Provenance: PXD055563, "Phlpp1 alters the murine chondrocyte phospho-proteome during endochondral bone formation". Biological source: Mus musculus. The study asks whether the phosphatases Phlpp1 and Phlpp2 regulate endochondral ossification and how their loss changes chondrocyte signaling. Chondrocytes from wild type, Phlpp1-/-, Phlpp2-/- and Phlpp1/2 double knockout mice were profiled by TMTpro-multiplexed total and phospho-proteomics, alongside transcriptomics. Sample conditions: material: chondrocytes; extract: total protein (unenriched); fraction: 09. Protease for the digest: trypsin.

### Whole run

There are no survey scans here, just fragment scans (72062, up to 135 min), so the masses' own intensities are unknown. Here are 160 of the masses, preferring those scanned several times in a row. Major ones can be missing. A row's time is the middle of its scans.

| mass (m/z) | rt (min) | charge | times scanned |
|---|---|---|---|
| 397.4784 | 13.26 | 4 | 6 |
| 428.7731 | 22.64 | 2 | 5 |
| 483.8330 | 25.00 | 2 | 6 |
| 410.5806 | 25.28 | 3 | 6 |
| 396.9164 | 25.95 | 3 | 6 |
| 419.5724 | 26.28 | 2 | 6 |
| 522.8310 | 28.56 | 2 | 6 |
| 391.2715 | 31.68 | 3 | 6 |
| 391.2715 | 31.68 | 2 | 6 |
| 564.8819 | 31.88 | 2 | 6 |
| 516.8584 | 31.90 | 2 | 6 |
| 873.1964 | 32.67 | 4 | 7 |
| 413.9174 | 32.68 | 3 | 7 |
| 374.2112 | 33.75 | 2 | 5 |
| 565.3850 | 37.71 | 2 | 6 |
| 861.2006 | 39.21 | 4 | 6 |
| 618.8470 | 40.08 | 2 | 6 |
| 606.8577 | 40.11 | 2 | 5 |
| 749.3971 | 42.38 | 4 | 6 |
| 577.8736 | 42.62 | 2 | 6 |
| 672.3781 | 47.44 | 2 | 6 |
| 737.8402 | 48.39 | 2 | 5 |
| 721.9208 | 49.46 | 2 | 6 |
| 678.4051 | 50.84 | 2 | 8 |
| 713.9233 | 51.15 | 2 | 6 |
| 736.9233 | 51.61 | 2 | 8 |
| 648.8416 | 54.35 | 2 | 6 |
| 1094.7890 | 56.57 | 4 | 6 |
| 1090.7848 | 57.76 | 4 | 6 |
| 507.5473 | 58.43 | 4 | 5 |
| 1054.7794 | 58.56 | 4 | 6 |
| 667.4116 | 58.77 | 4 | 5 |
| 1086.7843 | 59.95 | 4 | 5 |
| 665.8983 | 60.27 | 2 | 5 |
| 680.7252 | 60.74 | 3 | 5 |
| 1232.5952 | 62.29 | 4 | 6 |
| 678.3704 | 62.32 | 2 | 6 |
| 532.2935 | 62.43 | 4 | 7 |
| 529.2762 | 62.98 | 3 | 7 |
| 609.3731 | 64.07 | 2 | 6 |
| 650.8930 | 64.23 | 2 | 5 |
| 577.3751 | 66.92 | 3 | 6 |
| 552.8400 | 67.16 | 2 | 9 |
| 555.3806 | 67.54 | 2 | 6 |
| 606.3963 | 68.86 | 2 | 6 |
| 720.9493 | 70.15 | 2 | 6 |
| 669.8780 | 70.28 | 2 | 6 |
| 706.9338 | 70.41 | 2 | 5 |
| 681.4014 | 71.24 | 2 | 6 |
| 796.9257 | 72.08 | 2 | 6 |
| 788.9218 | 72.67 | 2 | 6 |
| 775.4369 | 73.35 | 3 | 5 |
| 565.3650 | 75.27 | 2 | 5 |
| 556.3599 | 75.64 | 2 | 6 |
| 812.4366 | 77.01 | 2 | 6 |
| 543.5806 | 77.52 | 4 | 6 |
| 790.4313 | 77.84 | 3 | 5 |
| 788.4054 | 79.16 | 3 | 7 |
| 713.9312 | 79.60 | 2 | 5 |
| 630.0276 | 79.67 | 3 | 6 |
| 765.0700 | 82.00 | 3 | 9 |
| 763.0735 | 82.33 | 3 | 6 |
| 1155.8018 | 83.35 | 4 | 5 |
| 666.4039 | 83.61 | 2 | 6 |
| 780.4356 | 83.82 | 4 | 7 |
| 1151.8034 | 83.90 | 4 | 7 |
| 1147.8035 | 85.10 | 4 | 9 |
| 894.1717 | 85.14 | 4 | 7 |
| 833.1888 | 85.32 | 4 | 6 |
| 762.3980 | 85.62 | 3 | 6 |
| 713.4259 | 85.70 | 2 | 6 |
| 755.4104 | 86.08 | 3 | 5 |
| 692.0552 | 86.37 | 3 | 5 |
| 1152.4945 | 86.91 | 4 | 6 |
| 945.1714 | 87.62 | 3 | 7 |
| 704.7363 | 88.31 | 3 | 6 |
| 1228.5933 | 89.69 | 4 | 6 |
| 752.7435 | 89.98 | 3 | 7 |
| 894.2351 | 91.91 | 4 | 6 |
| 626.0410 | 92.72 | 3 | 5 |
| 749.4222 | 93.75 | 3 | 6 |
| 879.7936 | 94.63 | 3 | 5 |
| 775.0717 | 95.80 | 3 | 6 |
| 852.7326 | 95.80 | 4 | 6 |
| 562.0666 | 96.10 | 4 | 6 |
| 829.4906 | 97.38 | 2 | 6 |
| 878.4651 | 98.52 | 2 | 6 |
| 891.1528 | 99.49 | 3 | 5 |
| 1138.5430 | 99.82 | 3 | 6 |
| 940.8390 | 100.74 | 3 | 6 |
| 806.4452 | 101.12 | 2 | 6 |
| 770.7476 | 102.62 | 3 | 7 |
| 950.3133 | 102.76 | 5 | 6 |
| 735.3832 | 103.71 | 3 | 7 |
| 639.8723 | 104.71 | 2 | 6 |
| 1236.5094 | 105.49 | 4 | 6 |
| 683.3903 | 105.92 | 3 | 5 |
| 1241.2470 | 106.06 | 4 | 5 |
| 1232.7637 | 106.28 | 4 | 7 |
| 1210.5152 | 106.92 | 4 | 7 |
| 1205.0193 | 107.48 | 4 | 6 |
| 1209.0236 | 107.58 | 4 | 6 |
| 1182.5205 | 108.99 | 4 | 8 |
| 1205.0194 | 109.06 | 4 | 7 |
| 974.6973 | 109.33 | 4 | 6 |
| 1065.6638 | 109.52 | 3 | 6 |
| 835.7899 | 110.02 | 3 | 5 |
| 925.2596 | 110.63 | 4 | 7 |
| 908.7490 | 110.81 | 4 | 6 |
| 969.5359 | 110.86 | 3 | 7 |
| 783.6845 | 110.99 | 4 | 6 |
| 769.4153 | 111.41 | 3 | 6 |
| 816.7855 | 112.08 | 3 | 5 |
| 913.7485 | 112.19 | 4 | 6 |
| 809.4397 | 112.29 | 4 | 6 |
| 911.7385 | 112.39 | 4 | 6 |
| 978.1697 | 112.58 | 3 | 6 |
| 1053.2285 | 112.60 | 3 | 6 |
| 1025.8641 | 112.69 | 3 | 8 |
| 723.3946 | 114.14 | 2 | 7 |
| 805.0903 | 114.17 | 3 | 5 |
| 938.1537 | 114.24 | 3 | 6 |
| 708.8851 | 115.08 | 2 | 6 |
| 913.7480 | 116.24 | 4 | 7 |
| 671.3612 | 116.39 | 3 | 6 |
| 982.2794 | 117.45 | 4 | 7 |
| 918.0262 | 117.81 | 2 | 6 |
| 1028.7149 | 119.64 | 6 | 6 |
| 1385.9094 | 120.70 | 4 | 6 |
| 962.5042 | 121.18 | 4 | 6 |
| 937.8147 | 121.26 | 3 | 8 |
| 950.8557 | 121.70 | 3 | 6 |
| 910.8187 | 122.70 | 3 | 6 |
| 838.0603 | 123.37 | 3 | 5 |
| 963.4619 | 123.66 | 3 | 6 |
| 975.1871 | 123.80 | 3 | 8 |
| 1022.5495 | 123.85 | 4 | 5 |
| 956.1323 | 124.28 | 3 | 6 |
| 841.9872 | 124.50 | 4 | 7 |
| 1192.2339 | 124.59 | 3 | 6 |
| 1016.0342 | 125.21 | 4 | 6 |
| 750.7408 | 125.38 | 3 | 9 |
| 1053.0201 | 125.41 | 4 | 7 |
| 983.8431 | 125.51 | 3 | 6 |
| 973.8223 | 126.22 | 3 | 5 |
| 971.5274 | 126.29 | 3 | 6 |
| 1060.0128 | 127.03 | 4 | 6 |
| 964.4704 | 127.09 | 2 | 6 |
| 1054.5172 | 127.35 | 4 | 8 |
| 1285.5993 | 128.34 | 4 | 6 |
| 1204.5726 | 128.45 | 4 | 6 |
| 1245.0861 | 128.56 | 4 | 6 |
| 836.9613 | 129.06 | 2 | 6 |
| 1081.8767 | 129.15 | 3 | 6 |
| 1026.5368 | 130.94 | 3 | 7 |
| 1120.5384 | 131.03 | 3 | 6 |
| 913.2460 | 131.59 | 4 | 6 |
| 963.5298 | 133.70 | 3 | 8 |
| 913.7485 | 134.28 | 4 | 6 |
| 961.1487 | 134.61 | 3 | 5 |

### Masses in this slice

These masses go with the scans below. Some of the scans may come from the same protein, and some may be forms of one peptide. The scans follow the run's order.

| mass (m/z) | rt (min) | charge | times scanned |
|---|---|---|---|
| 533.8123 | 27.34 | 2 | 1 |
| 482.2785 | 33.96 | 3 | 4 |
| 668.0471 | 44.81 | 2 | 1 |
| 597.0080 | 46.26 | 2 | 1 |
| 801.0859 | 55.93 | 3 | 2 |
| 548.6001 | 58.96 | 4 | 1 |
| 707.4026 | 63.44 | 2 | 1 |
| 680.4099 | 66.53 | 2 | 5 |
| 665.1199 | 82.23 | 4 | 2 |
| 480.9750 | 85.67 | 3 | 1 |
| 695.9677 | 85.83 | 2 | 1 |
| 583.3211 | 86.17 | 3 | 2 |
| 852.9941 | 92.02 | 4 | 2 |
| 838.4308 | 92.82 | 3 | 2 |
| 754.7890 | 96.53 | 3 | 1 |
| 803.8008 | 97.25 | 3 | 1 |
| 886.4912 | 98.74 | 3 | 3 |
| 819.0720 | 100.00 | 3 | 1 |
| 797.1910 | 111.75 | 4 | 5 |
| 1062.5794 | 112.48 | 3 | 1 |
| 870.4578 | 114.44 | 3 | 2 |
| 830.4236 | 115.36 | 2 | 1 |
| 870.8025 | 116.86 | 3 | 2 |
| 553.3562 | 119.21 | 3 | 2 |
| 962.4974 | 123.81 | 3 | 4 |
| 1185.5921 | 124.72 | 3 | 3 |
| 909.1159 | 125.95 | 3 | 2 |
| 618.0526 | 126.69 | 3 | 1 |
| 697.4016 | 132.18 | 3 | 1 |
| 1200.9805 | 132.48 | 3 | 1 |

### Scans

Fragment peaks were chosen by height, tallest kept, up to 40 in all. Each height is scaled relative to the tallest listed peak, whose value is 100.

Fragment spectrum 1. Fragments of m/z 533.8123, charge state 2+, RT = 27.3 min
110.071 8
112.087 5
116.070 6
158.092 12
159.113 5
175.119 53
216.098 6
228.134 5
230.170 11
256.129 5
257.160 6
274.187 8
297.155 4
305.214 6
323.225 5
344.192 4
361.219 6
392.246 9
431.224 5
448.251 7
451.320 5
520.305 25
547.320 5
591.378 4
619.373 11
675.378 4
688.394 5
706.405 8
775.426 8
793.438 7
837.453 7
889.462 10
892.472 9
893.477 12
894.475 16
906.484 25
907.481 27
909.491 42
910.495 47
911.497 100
Proposed peptide: [+304.2071]-SQVSSVR
Reliability: 0.99
Protein: Symplekin (Sympk, Q80X82)
Fragment ions: 175.119 = y1, 274.187 = y2, 361.219 = y3, 448.251 = y4, 547.320 = y5, 675.378 = y6, 392.246 = b1, 520.305 = b2, 619.373 = b3, 706.405 = b4, 793.438 = b5, 158.092 = y1-NH3, 257.160 = y2-NH3, 344.192 = y3-NH3, 431.224 = y4-NH3, 688.394 = b4-H2O, 775.426 = b5-H2O, 591.378 = a3, 112.087 = imm. R-NH3, 305.214 = intact tag

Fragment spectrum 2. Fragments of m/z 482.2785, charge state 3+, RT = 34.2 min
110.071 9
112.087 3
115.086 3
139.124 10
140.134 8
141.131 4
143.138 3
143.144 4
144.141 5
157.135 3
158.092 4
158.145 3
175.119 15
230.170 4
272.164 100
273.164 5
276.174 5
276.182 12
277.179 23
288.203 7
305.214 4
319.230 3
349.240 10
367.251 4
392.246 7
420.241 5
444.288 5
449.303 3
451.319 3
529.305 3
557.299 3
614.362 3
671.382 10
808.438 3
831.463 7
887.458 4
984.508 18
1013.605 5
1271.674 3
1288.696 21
Proposed peptide: [+304.2071]-RPSEGPLQTR
Reliability: 0.99
Protein: Clathrin heavy chain 1 (Cltc, Q68FD5)
Fragment ions: 175.119 = y1, 614.362 = y5, 671.382 = y6, 887.458 = y8, 984.508 = y9, 831.463 = b5, 158.092 = y1-NH3, 112.087 = imm. R-NH3, 305.214 = intact tag

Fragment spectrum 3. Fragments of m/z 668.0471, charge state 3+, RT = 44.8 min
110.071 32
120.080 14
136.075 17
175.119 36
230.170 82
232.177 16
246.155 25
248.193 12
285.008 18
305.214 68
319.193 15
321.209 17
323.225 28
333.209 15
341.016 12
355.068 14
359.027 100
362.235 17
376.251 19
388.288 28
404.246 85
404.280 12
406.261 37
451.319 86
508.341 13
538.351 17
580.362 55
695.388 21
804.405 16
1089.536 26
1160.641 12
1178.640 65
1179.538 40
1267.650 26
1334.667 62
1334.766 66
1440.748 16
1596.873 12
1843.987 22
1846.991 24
Proposed peptide: [+304.2071]-TPDADK[+304.2071]AN[+0.9840]EK[+304.2071]
Reliability: 0.99
Protein: Heat shock protein 105 kDa (Hsph1, Q61699)
Fragment ions: 451.319 = y1, 580.362 = y2, 695.388 = y3, 1596.873 = y9, 406.261 = b1, 804.405 = b5, 305.214 = intact tag

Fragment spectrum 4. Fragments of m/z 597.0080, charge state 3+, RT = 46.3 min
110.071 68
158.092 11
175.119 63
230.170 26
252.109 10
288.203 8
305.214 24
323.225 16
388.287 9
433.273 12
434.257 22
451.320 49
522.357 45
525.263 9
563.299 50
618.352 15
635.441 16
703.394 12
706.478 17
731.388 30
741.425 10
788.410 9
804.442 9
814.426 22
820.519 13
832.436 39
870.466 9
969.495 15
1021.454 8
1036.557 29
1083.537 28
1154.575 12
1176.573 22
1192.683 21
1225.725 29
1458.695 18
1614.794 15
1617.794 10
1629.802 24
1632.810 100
Proposed peptide: [+304.2071]-EEPATHNALAK[+304.2071]
Reliability: 0.99
Protein: Clathrin heavy chain 1 (Cltc, Q68FD5)
Fragment ions: 451.320 = y1, 522.357 = y2, 635.441 = y3, 706.478 = y4, 820.519 = y5, 434.257 = b1, 563.299 = b2, 731.388 = b4, 832.436 = b5, 969.495 = b6, 1083.537 = b7, 1154.575 = b8, 814.426 = b5-H2O, 703.394 = a4, 804.442 = a5, 252.109 = int HN, 110.071 = imm. H, 305.214 = intact tag

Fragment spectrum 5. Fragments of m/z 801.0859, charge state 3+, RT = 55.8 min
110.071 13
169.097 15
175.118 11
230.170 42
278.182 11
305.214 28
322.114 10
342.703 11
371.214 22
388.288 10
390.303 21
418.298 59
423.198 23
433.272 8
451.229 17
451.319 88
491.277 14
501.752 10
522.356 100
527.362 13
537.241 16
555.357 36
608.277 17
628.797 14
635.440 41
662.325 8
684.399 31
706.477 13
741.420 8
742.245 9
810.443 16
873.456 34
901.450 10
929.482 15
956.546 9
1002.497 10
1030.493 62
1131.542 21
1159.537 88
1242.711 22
Compared with scan 4, this peptide measures about 612.23 Da heavier. Shared peaks include scan 4's y1, y2, y3 and y4.
Proposed peptide: [+304.2071]-IHEGC[+57.0215]EEPATH[+15.9949]NALAK[+304.2071]
Reliability: 0.70
Alternatives: none of these (0.30)
Protein: Clathrin heavy chain 1 (Cltc, Q68FD5), if the peptide is right
Fragment ions: 451.319 = y1, 522.356 = y2, 635.440 = y3, 706.477 = y4, 1242.711 = y9, 418.298 = b1, 555.357 = b2, 278.182 = b2^2, 684.399 = b3, 342.703 = b3^2, 741.420 = b4, 371.214 = b4^2, 901.450 = b5, 451.229 = b5^2, 1030.493 = b6, 1159.537 = b7, 628.797 = b8^2, 956.546 = y6-NH3, 390.303 = a1, 527.362 = a2, 873.456 = a5, 1002.497 = a6, 1131.542 = a7, 169.097 = int PA, 423.198 = int PATH[+15.9949], 537.241 = int PATH[+15.9949]N, 608.277 = int PATH[+15.9949]NA, 110.071 = imm. H, 305.214 = intact tag

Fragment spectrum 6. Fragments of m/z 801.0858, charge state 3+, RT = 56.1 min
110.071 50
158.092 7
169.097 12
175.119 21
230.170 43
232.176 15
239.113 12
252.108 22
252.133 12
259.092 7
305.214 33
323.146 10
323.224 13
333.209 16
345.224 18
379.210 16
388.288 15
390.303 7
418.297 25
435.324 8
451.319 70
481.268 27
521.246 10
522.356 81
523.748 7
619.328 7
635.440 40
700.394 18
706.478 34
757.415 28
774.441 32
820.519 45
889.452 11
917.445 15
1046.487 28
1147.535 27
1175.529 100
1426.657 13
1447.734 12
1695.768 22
Against scan 4, the neutral mass is about 612.23 Da heavier. Recurring here: that scan's y1, y2, y3, y4 and y5. Moved by the same mass: that scan's b1 to 1046.487 (b6 here), b2 to 1175.529 (b7 here), b7 to 1695.768 (b12 here).
Proposed peptide: [+304.2071]-IH[+15.9949]EGC[+57.0215]EEPATHNALAK[+304.2071]
Reliability: 0.75
Alternatives: none of these (0.25)
Protein: Clathrin heavy chain 1 (Cltc, Q68FD5), if the peptide is right
Fragment ions: 451.319 = y1, 522.356 = y2, 635.440 = y3, 706.478 = y4, 820.519 = y5, 418.297 = b1, 700.394 = b3, 757.415 = b4, 379.210 = b4^2, 917.445 = b5, 1046.487 = b6, 523.748 = b6^2, 1175.529 = b7, 1695.768 = b12, 1426.657 = b10-H2O, 390.303 = a1, 889.452 = a5, 1147.535 = a7, 169.097 = int PA, 239.113 = int TH, 252.108 = int HN, 259.092 = int EE, 323.146 = int HNA, 521.246 = int PATHN, 110.071 = imm. H, 305.214 = intact tag

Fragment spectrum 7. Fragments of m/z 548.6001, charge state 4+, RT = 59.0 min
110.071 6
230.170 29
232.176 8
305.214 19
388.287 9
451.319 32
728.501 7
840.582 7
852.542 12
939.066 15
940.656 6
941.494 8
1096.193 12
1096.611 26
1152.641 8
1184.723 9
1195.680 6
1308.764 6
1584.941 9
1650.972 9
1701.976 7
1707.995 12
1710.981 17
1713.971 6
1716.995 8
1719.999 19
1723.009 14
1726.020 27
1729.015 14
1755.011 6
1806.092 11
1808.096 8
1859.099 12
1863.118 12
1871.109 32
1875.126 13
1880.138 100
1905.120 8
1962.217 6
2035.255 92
Proposed peptide: [+304.2071]-K[+304.2071]DEDVLK[+304.2071]K[+304.2071]
Reliability: 0.90
Protein: ATP-dependent RNA helicase DDX39A (Ddx39a, Q8VDW0)
Fragment ions: 451.319 = y1, 852.542 = b2, 1096.611 = b4, 1195.680 = b5, 1308.764 = b6, 1096.193 = precursor^2, 305.214 = intact tag

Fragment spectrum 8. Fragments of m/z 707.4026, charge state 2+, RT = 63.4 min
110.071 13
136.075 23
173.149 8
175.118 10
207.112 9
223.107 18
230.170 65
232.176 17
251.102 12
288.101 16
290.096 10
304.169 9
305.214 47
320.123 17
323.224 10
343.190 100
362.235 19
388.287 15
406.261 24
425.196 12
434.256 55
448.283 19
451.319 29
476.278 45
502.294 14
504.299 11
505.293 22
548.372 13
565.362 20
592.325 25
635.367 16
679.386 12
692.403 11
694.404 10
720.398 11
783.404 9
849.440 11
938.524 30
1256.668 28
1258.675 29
Proposed peptide: [+304.2071]-GNPFENK[+304.2071]
Reliability: 0.99
Protein: Paternally-expressed gene 3 protein (Peg3, Q3URU2)
Fragment ions: 451.319 = y1, 565.362 = y2, 694.404 = y3, 938.524 = y5, 362.235 = b1, 476.278 = b2, 720.398 = b4, 849.440 = b5, 448.283 = a2, 692.403 = a4, 305.214 = intact tag

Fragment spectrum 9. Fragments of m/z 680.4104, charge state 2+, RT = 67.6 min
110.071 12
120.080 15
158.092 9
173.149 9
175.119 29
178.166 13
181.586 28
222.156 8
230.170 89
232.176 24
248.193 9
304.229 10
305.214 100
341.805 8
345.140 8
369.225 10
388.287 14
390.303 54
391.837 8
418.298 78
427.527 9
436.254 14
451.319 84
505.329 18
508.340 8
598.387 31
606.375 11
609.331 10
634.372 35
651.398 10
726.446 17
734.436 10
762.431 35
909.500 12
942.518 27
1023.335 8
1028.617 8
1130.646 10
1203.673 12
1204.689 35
Proposed peptide: [+304.2071]-LSEAGFK[+304.2071]
Reliability: 0.95
Protein: WD repeat-containing protein 47 (Wdr47, Q8CGF6)
Fragment ions: 451.319 = y1, 598.387 = y2, 726.446 = y4, 942.518 = y6, 418.298 = b1, 505.329 = b2, 634.372 = b3, 762.431 = b5, 909.500 = b6, 390.303 = a1, 606.375 = a3, 734.436 = a5, 345.140 = int SEAG, 120.080 = imm. F, 305.214 = intact tag

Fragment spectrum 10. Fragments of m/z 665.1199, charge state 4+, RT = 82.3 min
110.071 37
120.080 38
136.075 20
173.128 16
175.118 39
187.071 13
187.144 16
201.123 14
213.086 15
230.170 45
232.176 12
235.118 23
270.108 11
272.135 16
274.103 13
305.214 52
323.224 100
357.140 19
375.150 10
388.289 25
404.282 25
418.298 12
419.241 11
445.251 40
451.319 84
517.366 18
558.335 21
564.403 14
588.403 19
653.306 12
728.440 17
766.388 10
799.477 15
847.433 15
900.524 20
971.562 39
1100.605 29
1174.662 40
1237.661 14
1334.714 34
Proposed peptide: [+304.2071]-ISGETIFVTAPHEATAGIIGVNR
Reliability: 0.99
Protein: Clathrin heavy chain 1 (Cltc, Q68FD5)
Fragment ions: 175.118 = y1, 445.251 = y4, 558.335 = y5, 728.440 = y7, 799.477 = y8, 900.524 = y9, 971.562 = y10, 1100.605 = y11, 1237.661 = y12, 1334.714 = y13, 418.298 = b1, 272.135 = y2-NH3, 274.103 = int SGE, 375.150 = int SGET, 110.071 = imm. H, 120.080 = imm. F, 305.214 = intact tag

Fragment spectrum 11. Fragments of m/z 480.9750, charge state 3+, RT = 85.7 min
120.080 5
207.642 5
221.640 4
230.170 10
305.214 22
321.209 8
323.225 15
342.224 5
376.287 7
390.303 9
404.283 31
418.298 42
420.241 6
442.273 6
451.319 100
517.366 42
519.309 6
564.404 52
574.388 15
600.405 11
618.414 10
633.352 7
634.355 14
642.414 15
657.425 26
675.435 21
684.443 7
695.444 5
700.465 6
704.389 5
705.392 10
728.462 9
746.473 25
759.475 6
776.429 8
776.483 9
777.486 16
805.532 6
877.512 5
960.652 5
Proposed peptide: [+304.2071]-VIGTAMIK[+304.2071]
Reliability: 0.99
Protein: Small ribosomal subunit protein uS17m (Mrps17, Q9CQE3)
Fragment ions: 451.319 = y1, 564.404 = y2, 695.444 = y3, 404.283 = b1, 517.366 = b2, 574.388 = b3, 675.435 = b4, 746.473 = b5, 877.512 = b6, 657.425 = b4-H2O, 728.462 = b5-H2O, 376.287 = a1, 305.214 = intact tag

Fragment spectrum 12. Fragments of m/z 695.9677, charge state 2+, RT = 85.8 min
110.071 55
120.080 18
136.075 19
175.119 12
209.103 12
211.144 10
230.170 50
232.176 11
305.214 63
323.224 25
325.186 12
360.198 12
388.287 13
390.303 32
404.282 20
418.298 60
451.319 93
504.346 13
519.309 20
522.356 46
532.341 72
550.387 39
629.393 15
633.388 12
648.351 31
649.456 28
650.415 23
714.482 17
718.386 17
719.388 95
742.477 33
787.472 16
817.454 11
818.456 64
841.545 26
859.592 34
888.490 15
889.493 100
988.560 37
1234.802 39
Proposed peptide: [+304.2071]-LNPIVVK[+304.2071]
Reliability: 0.99
Protein: Symplekin (Sympk, Q80X82)
Fragment ions: 451.319 = y1, 550.387 = y2, 649.456 = y3, 859.592 = y5, 418.298 = b1, 532.341 = b2, 629.393 = b3, 742.477 = b4, 841.545 = b5, 390.303 = a1, 504.346 = a2, 714.482 = a4, 325.186 = int NPI, 305.214 = intact tag
Probable co-eluting peptide: [+304.2071]-VDEAVAVLQAHQAK[+304.2071] [z=3] - 519.309 = b2, 522.356 = y2, 648.351 = b3, 650.415 = y3, 719.388 = b4, 787.472 = y4, 818.456 = b5, 889.493 = b6, 988.560 = b7

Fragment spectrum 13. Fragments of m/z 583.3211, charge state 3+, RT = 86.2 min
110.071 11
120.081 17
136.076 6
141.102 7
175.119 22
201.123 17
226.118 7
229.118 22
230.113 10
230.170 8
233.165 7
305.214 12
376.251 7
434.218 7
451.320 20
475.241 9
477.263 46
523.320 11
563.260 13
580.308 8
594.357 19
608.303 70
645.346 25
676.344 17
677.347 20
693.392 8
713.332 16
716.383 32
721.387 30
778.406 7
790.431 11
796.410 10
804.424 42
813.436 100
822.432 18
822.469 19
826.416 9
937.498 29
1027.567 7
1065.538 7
Proposed peptide: [+304.2071]-GDMITLPAGIYHR
Reliability: 0.99
Protein: Acireductone dioxygenase (Adi1, Q99JT9)
Fragment ions: 175.119 = y1, 475.241 = y3, 645.346 = y5, 716.383 = y6, 813.436 = y7, 1027.567 = y9, 477.263 = b2, 608.303 = b3, 721.387 = b4, 822.432 = b5, 796.410 = y7-NH3, 804.424 = b5-H2O, 580.308 = a3, 693.392 = a4, 226.118 = int PAG, 110.071 = imm. H, 136.076 = imm. Y, 305.214 = intact tag

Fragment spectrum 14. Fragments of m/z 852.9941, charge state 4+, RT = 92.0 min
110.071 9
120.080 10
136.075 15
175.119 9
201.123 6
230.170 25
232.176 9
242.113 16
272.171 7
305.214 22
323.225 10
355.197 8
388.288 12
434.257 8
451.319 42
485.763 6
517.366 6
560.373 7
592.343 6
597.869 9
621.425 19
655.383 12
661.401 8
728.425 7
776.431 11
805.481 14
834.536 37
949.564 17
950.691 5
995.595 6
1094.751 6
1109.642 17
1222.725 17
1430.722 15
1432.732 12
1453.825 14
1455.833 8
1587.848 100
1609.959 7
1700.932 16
Proposed peptide: [+304.2071]-EK[+304.2071]ENLSYDLVPMK[+304.2071]N[+0.9840]GGVGIK[+304.2071]
Reliability: 0.90
Protein: Heat shock protein 105 kDa (Hsph1, Q61699)
Fragment ions: 451.319 = y1, 621.425 = y3, 834.536 = y6, 949.564 = y7, 1609.959 = y10, 805.481 = y10^2, 434.257 = b1, 995.595 = b3, 1109.642 = b4, 1222.725 = b5, 655.383 = b6^2, 1587.848 = b8, 1700.932 = b9, 201.123 = int LS, 661.401 = int PMK[+304.2071], 776.431 = int PMK[+304.2071]N[+0.9840], 136.075 = imm. Y, 305.214 = intact tag

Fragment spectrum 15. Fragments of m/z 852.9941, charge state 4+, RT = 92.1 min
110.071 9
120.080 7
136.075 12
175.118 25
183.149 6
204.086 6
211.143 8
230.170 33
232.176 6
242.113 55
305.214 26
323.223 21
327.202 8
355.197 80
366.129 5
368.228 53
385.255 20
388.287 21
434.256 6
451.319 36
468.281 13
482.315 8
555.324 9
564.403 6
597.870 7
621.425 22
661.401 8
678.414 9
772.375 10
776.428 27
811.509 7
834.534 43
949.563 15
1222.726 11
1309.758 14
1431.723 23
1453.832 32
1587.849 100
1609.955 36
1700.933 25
Same precursor as scan 14 and at about the same time. Recurring here: that scan's b5, b8, b9, y1, y3, y6, y7 and y10.
Proposed peptide: [+304.2071]-EK[+304.2071]ENLSYDLVPMK[+304.2071]N[+0.9840]GGVGIK[+304.2071]
Reliability: 0.90
Protein: Heat shock protein 105 kDa (Hsph1, Q61699)
Fragment ions: 451.319 = y1, 564.403 = y2, 621.425 = y3, 834.534 = y6, 949.563 = y7, 1609.955 = y10, 434.256 = b1, 555.324 = b4^2, 1222.726 = b5, 1309.758 = b6, 1587.849 = b8, 1700.933 = b9, 327.202 = int GVGI, 366.129 = int SYD, 661.401 = int PMK[+304.2071], 776.428 = int PMK[+304.2071]N[+0.9840], 136.075 = imm. Y, 305.214 = intact tag

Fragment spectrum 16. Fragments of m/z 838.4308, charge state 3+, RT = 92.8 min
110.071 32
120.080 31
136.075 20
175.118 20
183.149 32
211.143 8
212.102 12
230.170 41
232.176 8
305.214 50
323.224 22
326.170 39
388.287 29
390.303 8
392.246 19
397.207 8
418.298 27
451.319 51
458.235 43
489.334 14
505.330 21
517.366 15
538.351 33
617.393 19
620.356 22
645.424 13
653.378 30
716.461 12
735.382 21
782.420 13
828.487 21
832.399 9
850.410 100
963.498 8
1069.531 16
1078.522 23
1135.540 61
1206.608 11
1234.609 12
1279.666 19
Proposed peptide: [+304.2071]-SLDDDLDGVPLDATEDSK[+304.2071]
Reliability: 0.99
Protein: U2 snRNP-associated SURP motif-containing protein (U2surp, Q6NV83)
Fragment ions: 451.319 = y1, 538.351 = y2, 653.378 = y3, 782.420 = y4, 1069.531 = y7, 1279.666 = y9, 392.246 = b1, 505.330 = b2, 620.356 = b3, 735.382 = b4, 850.410 = b5, 963.498 = b6, 1078.522 = b7, 1135.540 = b8, 1234.609 = b9, 832.399 = b5-H2O, 1206.608 = a9, 183.149 = int PL-CO, 211.143 = int PL, 326.170 = int PLD, 397.207 = int PLDA, 305.214 = intact tag

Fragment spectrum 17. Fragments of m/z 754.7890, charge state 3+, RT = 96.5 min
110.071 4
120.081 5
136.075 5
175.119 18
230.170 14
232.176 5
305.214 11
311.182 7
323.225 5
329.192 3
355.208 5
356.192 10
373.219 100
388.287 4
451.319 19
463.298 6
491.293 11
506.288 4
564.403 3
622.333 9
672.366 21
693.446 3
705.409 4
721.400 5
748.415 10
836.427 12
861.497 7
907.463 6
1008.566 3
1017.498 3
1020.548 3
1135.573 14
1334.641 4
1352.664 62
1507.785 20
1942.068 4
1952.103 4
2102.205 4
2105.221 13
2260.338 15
Proposed peptide: [+304.2071]-SNLELFK[+304.2071]EELK[+304.2071]
Reliability: 0.90
Protein: U2 snRNP-associated SURP motif-containing protein (U2surp, Q6NV83)
Fragment ions: 451.319 = y1, 564.403 = y2, 693.446 = y3, 506.288 = b2, 748.415 = b4, 861.497 = b5, 1008.566 = b6, 120.081 = imm. F, 305.214 = intact tag
Probable co-eluting peptide: [+304.2071]-WMVDAIDPTR [z=2] - 175.119 = y1, 373.219 = y3, 622.333 = b2, 672.366 = y6, 721.400 = b3, 836.427 = b4, 907.463 = b5, 1017.498 = y9, 1020.548 = b6, 1135.573 = b7

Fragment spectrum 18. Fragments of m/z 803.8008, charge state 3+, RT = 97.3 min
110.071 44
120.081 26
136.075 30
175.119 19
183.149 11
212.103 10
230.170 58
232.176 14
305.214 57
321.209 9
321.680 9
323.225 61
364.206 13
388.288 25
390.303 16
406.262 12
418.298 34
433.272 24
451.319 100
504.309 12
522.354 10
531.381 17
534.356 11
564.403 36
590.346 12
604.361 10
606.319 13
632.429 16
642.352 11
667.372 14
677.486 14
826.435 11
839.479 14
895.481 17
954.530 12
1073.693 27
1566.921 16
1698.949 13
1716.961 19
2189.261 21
Proposed peptide: [+304.2071]-QAYIDK[+304.2071]LEELM[+15.9949]K[+304.2071]
Reliability: 0.95
Protein: Heat shock protein 105 kDa (Hsph1, Q61699)
Fragment ions: 451.319 = y1, 433.272 = b1, 504.309 = b2, 667.372 = b3, 895.481 = b5, 1698.949 = b9, 534.356 = y2-CH4SO, 136.075 = imm. Y, 305.214 = intact tag

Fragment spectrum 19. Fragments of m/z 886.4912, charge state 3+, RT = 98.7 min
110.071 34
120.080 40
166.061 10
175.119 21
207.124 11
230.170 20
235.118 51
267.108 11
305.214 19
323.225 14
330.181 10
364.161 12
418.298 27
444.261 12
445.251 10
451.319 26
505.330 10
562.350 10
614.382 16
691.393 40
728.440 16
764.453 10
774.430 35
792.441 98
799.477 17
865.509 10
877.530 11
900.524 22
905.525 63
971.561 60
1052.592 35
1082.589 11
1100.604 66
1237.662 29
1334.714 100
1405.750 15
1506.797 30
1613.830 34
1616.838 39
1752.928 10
Same neutral mass as scan 10, at another charge, but 16 min later. The peaks in common include that scan's y4, y7, y8, y9, y10, y11, y12 and y13.
Proposed peptide: [+304.2071]-ISGETIFVTAPHEATAGIIGVNR
Reliability: 0.99
Protein: Clathrin heavy chain 1 (Cltc, Q68FD5)
Fragment ions: 175.119 = y1, 445.251 = y4, 728.440 = y7, 799.477 = y8, 900.524 = y9, 971.561 = y10, 1100.604 = y11, 1237.662 = y12, 1334.714 = y13, 1405.750 = y14, 1506.797 = y15, 1752.928 = y17, 418.298 = b1, 505.330 = b2, 562.350 = b3, 691.393 = b4, 792.441 = b5, 905.525 = b6, 1052.592 = b7, 1082.589 = y11-H2O, 774.430 = b5-H2O, 877.530 = a6, 207.124 = int PH-CO, 235.118 = int PH, 267.108 = int HE, 364.161 = int PHE, 110.071 = imm. H, 120.080 = imm. F, 305.214 = intact tag

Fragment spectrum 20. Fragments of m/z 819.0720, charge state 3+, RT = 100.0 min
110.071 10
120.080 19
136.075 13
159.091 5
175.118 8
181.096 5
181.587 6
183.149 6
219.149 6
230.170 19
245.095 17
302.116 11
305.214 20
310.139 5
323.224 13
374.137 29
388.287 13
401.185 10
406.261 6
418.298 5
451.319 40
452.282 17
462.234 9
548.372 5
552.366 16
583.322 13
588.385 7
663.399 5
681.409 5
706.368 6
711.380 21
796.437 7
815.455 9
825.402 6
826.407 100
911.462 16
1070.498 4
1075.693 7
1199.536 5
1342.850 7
Proposed peptide: [+304.2071]-FMQDPM[+15.9949]EVFVDDETK[+304.2071]
Reliability: 0.99
Protein: ATP-dependent RNA helicase DDX39A (Ddx39a, Q8VDW0)
Fragment ions: 451.319 = y1, 552.366 = y2, 681.409 = y3, 796.437 = y4, 911.462 = y5, 452.282 = b1, 583.322 = b2, 711.380 = b3, 826.407 = b4, 1070.498 = b6, 1199.536 = b7, 663.399 = y3-H2O, 245.095 = int PM[+15.9949], 374.137 = int PM[+15.9949]E, 120.080 = imm. F, 305.214 = intact tag

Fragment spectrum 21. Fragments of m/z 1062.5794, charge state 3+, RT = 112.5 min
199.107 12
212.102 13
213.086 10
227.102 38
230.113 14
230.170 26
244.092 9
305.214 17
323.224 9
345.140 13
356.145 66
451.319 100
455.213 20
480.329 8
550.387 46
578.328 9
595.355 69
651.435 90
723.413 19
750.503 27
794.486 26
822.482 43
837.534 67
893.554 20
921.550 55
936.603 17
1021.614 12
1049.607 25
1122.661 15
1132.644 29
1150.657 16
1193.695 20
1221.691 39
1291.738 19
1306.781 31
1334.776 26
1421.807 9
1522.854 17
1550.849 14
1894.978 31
Proposed peptide: RPLIDQVVQTALSETQDPEEVSVTVK[+304.2071]
Reliability: 0.99
Protein: Clathrin heavy chain 1 (Cltc, Q68FD5)
Fragment ions: 451.319 = y1, 550.387 = y2, 651.435 = y3, 750.503 = y4, 837.534 = y5, 936.603 = y6, 1291.738 = y9, 480.329 = b4, 595.355 = b5, 723.413 = b6, 822.482 = b7, 921.550 = b8, 1049.607 = b9, 1150.657 = b10, 1221.691 = b11, 1334.776 = b12, 1421.807 = b13, 1550.849 = b14, 1894.978 = b17, 578.328 = b5-NH3, 1132.644 = b10-H2O, 794.486 = a7, 893.554 = a8, 1021.614 = a9, 1122.661 = a10, 1193.695 = a11, 1306.781 = a12, 1522.854 = a14, 199.107 = int PE-CO, 212.102 = int QT-H2O, 213.086 = int DP, 227.102 = int PE, 230.113 = int QT, 244.092 = int DQ, 345.140 = int TQD, 356.145 = int PEE, 455.213 = int PEEV, 305.214 = intact tag

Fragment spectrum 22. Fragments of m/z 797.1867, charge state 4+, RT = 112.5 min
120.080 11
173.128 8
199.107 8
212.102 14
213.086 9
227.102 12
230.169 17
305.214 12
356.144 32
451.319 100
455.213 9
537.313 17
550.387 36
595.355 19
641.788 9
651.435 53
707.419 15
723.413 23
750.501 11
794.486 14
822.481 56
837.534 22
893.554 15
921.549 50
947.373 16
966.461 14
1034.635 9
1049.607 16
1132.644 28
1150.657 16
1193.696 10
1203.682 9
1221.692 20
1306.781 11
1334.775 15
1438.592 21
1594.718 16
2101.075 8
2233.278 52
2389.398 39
Same neutral mass as scan 21, in a different charge state and at about the same time. The peaks in common include scan 21's b10, b11, b12, y1, y2, y3, y4 and y5.
Proposed peptide: RPLIDQVVQTALSETQDPEEVSVTVK[+304.2071]
Reliability: 0.99
Protein: Clathrin heavy chain 1 (Cltc, Q68FD5)
Fragment ions: 451.319 = y1, 550.387 = y2, 651.435 = y3, 750.501 = y4, 837.534 = y5, 595.355 = b5, 723.413 = b6, 822.481 = b7, 921.549 = b8, 1049.607 = b9, 1150.657 = b10, 1221.692 = b11, 1334.775 = b12, 1132.644 = b10-H2O, 1203.682 = b11-H2O, 794.486 = a7, 893.554 = a8, 1193.696 = a11, 1306.781 = a12, 199.107 = int PE-CO, 213.086 = int DP, 227.102 = int PE, 356.144 = int PEE, 455.213 = int PEEV, 305.214 = intact tag

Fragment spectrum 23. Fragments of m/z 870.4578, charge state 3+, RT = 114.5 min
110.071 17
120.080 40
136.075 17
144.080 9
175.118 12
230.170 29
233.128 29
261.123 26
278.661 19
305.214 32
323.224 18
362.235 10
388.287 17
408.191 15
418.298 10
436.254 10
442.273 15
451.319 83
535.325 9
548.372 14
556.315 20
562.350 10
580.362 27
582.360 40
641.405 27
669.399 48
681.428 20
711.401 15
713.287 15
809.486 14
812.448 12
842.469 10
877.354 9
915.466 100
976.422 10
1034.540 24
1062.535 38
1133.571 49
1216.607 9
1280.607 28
Proposed peptide: [+304.2071]-HNIMDFAM[+15.9949]PYFIQVMK[+304.2071]
Reliability: 0.99
Protein: Clathrin heavy chain 1 (Cltc, Q68FD5)
Fragment ions: 451.319 = y1, 582.360 = y2, 681.428 = y3, 809.486 = y4, 535.325 = y6^2, 442.273 = b1, 556.315 = b2, 278.661 = b2^2, 669.399 = b3, 915.466 = b5, 1062.535 = b6, 1133.571 = b7, 1280.607 = b8, 1216.607 = b8-CH4SO, 641.405 = a3, 1034.540 = a6, 233.128 = int PY-CO, 261.123 = int PY, 408.191 = int PYF, 110.071 = imm. H, 120.080 = imm. F, 136.075 = imm. Y, 305.214 = intact tag

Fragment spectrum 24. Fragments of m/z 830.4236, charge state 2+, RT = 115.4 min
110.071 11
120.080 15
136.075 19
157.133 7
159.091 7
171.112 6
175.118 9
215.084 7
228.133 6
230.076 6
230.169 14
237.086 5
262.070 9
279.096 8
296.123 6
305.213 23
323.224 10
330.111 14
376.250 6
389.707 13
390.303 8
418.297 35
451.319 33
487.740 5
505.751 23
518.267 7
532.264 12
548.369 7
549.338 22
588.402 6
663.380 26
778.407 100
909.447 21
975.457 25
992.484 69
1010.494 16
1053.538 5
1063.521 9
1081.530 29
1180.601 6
Proposed peptide: [+304.2071]-LMNDMTAVALNY
Reliability: 0.99
Protein: Heat shock protein 105 kDa (Hsph1, Q61699)
Fragment ions: 296.123 = y2, 418.297 = b1, 549.338 = b2, 663.380 = b3, 778.407 = b4, 909.447 = b5, 1010.494 = b6, 1081.530 = b7, 1180.601 = b8, 279.096 = y2-NH3, 992.484 = b6-H2O, 1063.521 = b7-H2O, 390.303 = a1, 1053.538 = a7, 171.112 = int AV, 228.133 = int LN, 230.076 = int ND, 136.075 = imm. Y, 305.213 = intact tag

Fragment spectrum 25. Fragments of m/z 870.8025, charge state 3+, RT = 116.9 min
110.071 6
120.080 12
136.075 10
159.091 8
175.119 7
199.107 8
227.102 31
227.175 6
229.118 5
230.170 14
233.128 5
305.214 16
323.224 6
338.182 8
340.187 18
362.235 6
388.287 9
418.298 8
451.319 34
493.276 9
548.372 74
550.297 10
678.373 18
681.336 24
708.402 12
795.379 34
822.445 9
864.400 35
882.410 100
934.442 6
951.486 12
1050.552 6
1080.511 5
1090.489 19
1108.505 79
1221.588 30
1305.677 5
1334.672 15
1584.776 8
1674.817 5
Proposed peptide: [+304.2071]-GMGMNSPELLLLVENC[+57.0215]PK[+304.2071]
Reliability: 0.99
Protein: Symplekin (Sympk, Q80X82)
Fragment ions: 451.319 = y1, 548.372 = y2, 708.402 = y3, 822.445 = y4, 951.486 = y5, 1050.552 = y6, 362.235 = b1, 493.276 = b2, 550.297 = b3, 681.336 = b4, 795.379 = b5, 882.410 = b6, 1108.505 = b8, 1221.588 = b9, 1334.672 = b10, 864.400 = b6-H2O, 1090.489 = b8-H2O, 1080.511 = a8, 199.107 = int PE-CO, 227.102 = int PE, 227.175 = int LL, 229.118 = int VE, 340.187 = int PEL, 305.214 = intact tag

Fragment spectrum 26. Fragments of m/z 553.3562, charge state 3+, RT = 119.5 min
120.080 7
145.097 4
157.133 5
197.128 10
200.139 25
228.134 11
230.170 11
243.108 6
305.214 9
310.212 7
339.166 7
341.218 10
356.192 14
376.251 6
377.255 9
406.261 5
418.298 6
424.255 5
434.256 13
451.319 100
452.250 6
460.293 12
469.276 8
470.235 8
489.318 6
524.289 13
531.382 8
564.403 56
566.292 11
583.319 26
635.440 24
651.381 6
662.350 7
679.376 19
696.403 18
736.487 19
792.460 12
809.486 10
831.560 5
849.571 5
Proposed peptide: NLQNLLILTAIK[+304.2071]
Reliability: 0.99
Protein: Clathrin heavy chain 1 (Cltc, Q68FD5)
Fragment ions: 451.319 = y1, 564.403 = y2, 635.440 = y3, 736.487 = y4, 849.571 = y5, 228.134 = b2, 356.192 = b3, 470.235 = b4, 583.319 = b5, 696.403 = b6, 809.486 = b7, 831.560 = y5-H2O, 339.166 = b3-NH3, 566.292 = b5-NH3, 679.376 = b6-NH3, 792.460 = b7-NH3, 200.139 = a2, 243.108 = int QN, 341.218 = int NLL, 469.276 = int LQNL, 305.214 = intact tag

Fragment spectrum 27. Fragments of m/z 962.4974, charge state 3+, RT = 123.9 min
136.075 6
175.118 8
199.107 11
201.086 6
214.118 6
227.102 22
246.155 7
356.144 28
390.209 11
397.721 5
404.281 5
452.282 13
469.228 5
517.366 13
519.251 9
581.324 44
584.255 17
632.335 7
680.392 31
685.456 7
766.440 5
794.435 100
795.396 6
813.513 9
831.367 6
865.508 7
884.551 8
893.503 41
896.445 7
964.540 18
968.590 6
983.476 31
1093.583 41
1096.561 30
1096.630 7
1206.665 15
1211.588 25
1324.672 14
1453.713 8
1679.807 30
Proposed peptide: [+304.2071]-FEVNVAELPEEIDISTYIEQSR
Reliability: 0.99
Protein: ATP-dependent RNA helicase DDX39A (Ddx39a, Q8VDW0)
Fragment ions: 175.118 = y1, 390.209 = y3, 519.251 = y4, 632.335 = y5, 795.396 = y6, 896.445 = y7, 983.476 = y8, 1096.561 = y9, 1211.588 = y10, 1324.672 = y11, 1453.713 = y12, 1679.807 = y14, 452.282 = b1, 581.324 = b2, 680.392 = b3, 794.435 = b4, 893.503 = b5, 964.540 = b6, 1093.583 = b7, 1206.665 = b8, 766.440 = a4, 865.508 = a5, 199.107 = int PE-CO, 201.086 = int AE, 214.118 = int VN, 227.102 = int PE, 356.144 = int PEE, 469.228 = int ELPE, 584.255 = int PEEID, 136.075 = imm. Y

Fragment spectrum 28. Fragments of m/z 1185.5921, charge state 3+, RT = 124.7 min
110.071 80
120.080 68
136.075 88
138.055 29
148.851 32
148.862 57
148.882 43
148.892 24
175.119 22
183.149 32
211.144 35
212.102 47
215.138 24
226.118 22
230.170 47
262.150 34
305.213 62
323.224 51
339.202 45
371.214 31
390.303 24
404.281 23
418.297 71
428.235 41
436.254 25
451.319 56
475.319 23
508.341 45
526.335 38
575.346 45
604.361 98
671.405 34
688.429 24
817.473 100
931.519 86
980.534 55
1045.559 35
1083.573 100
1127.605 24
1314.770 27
Proposed peptide: [+304.2071]-VGNIEYFGMGGYYGFPLQYYPYYGK[+304.2071]
Reliability: 0.90
Protein: Sodium/potassium-transporting ATPase subunit beta-1 (Atp1b1, P14094)
Fragment ions: 451.319 = y1, 508.341 = y2, 671.405 = y3, 931.519 = y5, 404.281 = b1, 575.346 = b3, 688.429 = b4, 817.473 = b5, 980.534 = b6, 1127.605 = b7, 339.202 = int PLQ, 120.080 = imm. F, 136.075 = imm. Y, 305.213 = intact tag

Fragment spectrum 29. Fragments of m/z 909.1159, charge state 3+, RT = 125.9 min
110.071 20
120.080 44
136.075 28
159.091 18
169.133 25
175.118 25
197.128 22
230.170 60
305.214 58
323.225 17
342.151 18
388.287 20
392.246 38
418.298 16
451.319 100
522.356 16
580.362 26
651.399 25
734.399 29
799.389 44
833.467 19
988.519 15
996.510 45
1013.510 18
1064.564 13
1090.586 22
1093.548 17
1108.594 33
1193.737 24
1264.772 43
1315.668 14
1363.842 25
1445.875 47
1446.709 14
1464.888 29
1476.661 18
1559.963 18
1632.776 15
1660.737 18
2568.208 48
Proposed peptide: unknown

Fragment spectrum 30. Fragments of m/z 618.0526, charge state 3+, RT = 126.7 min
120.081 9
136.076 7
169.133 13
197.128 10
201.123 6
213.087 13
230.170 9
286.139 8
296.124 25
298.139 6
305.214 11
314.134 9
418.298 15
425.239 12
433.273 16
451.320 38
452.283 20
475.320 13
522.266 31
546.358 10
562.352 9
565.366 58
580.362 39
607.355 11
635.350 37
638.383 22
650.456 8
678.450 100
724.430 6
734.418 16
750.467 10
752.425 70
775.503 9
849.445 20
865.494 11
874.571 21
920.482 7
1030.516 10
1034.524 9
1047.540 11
Proposed peptide: [+304.2071]-FLIPVLN[+0.9840]GLEK[+304.2071]
Reliability: 0.99
Protein: Symplekin (Sympk, Q80X82)
Fragment ions: 451.320 = y1, 580.362 = y2, 750.467 = y4, 865.494 = y5, 452.283 = b1, 565.366 = b2, 678.450 = b3, 775.503 = b4, 874.571 = b5, 562.352 = y2-H2O, 650.456 = a3, 169.133 = int PV-CO, 197.128 = int PV, 286.139 = int LN[+0.9840]G, 425.239 = int PVLN[+0.9840], 120.081 = imm. F, 305.214 = intact tag

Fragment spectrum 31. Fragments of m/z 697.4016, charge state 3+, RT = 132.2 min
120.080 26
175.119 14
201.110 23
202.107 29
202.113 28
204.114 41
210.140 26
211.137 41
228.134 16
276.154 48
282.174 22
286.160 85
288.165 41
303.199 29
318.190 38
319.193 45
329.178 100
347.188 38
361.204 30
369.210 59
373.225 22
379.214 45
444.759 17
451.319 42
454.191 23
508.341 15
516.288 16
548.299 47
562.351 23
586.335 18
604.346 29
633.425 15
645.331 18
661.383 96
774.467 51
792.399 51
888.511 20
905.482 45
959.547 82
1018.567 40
Proposed peptide: [+304.2071]-ENILNALLLFENINR
Reliability: 0.99
Protein: Armadillo repeat containing, X-linked 4 (Armcx4, E9PWM3)
Fragment ions: 175.119 = y1, 516.288 = y4, 645.331 = y5, 792.399 = y6, 905.482 = y7, 1018.567 = y8, 548.299 = b2, 661.383 = b3, 774.467 = b4, 888.511 = b5, 959.547 = b6, 120.080 = imm. F

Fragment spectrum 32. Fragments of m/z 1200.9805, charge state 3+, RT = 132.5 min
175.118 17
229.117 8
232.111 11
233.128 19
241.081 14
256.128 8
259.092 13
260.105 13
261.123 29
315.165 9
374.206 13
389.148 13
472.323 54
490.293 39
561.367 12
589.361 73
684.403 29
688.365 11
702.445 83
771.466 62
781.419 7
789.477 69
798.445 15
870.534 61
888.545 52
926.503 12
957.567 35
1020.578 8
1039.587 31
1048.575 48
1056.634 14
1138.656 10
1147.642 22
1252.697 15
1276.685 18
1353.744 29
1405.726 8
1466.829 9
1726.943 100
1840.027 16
Proposed peptide: [+304.2071]-GQVLSVC[+57.0215]VEEENIIPYITNVLQNPDLALR
Reliability: 0.99
Protein: Clathrin heavy chain 1 (Cltc, Q68FD5)
Fragment ions: 175.118 = y1, 472.323 = y4, 684.403 = y6, 798.445 = y7, 926.503 = y8, 1039.587 = y9, 1138.656 = y10, 1252.697 = y11, 1353.744 = y12, 1466.829 = y13, 1726.943 = y15, 1840.027 = y16, 490.293 = b2, 589.361 = b3, 702.445 = b4, 789.477 = b5, 888.545 = b6, 1048.575 = b7, 1147.642 = b8, 1276.685 = b9, 1405.726 = b10, 781.419 = y7-NH3, 771.466 = b5-H2O, 870.534 = b6-H2O, 561.367 = a3, 1020.578 = a7, 229.117 = int VE, 232.111 = int VC[+57.0215]-CO, 233.128 = int PY-CO, 241.081 = int EE-H2O, 259.092 = int EE, 260.105 = int VC[+57.0215], 261.123 = int PY, 315.165 = int TNV, 374.206 = int IPY, 389.148 = int C[+57.0215]VE, 688.365 = int PYITNV

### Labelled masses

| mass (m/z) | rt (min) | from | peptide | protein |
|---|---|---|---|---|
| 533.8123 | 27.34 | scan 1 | [+304.2071]-SQVSSVR | Sympk |
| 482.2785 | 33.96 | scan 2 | [+304.2071]-RPSEGPLQTR | Cltc |
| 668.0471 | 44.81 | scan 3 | [+304.2071]-TPDADK[+304.2071]AN[+0.9840]EK[+304.2071] | Hsph1 |
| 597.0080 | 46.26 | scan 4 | [+304.2071]-EEPATHNALAK[+304.2071] | Cltc |
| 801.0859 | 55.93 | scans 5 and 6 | [+304.2071]-IH[+15.9949]EGC[+57.0215]EEPATHNALAK[+304.2071] (uncertain) | Cltc, if the peptide is right |
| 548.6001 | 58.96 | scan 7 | [+304.2071]-K[+304.2071]DEDVLK[+304.2071]K[+304.2071] | Ddx39a |
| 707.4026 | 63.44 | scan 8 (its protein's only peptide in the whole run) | [+304.2071]-GNPFENK[+304.2071] | Peg3 (rests on one peptide) |
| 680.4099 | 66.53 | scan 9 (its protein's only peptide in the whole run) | [+304.2071]-LSEAGFK[+304.2071] | Wdr47 (rests on one peptide) |
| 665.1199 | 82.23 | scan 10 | [+304.2071]-ISGETIFVTAPHEATAGIIGVNR | Cltc |
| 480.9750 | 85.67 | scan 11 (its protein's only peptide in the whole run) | [+304.2071]-VIGTAMIK[+304.2071] | Mrps17 (rests on one peptide) |
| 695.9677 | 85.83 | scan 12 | [+304.2071]-LNPIVVK[+304.2071] | Sympk |
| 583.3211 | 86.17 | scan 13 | [+304.2071]-GDMITLPAGIYHR | Adi1 |
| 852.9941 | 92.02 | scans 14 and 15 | [+304.2071]-EK[+304.2071]ENLSYDLVPMK[+304.2071]N[+0.9840]GGVGIK[+304.2071] | Hsph1 |
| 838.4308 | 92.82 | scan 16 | [+304.2071]-SLDDDLDGVPLDATEDSK[+304.2071] | U2surp |
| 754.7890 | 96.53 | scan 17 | [+304.2071]-SNLELFK[+304.2071]EELK[+304.2071] | U2surp |
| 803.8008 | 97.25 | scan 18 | [+304.2071]-QAYIDK[+304.2071]LEELM[+15.9949]K[+304.2071] | Hsph1 |
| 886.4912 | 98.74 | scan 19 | [+304.2071]-ISGETIFVTAPHEATAGIIGVNR | Cltc |
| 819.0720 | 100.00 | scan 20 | [+304.2071]-FMQDPM[+15.9949]EVFVDDETK[+304.2071] | Ddx39a |
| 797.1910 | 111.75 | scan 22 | RPLIDQVVQTALSETQDPEEVSVTVK[+304.2071] | Cltc |
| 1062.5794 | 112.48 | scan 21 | RPLIDQVVQTALSETQDPEEVSVTVK[+304.2071] | Cltc |
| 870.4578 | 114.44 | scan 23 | [+304.2071]-HNIMDFAM[+15.9949]PYFIQVMK[+304.2071] | Cltc |
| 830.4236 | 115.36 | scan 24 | [+304.2071]-LMNDMTAVALNY | Hsph1 |
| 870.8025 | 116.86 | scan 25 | [+304.2071]-GMGMNSPELLLLVENC[+57.0215]PK[+304.2071] | Sympk |
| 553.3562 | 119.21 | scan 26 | NLQNLLILTAIK[+304.2071] | Cltc |
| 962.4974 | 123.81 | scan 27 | [+304.2071]-FEVNVAELPEEIDISTYIEQSR | Ddx39a |
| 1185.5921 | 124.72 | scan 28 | [+304.2071]-VGNIEYFGMGGYYGFPLQYYPYYGK[+304.2071] | Atp1b1 |
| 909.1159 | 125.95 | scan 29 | no label | - |
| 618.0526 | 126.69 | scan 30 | [+304.2071]-FLIPVLN[+0.9840]GLEK[+304.2071] | Sympk |
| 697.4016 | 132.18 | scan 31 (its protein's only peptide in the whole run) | [+304.2071]-ENILNALLLFENINR | Armcx4 (rests on one peptide) |
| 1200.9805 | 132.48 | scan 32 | [+304.2071]-GQVLSVC[+57.0215]VEEENIIPYITNVLQNPDLALR | Cltc |

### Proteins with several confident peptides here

- Scans 1, 12, 25 and 30: 4 peptides of Symplekin (Sympk, Q80X82). These scans cover residues 292-298, 833-850, 890-900 and 913-919 of its 1288 residues.
- Scans 2, 4, 10, 19, 21, 22, 23, 26 and 32: 7 peptides of Clathrin heavy chain 1 (Cltc, Q68FD5). These scans cover residues 298-320, 322-350, 574-583, 871-881, 968-993, 1023-1034 and 1589-1604 of its 1675 residues. Scans 5 and 6 may belong here too.
- Scans 3, 14, 15, 18 and 24: 4 peptides of Heat shock protein 105 kDa (Hsph1, Q61699). These scans cover residues 83-102, 170-181, 568-577 and 687-698 of its 858 residues.
- Scans 7, 20 and 27: 3 peptides of ATP-dependent RNA helicase DDX39A (Ddx39a, Q8VDW0). These scans cover residues 155-162, 241-255 and 406-427 of its 427 residues.
- Scans 16 and 17: 2 peptides of U2 snRNP-associated SURP motif-containing protein (U2surp, Q6NV83). These scans cover residues 202-212 and 731-748 of its 1029 residues.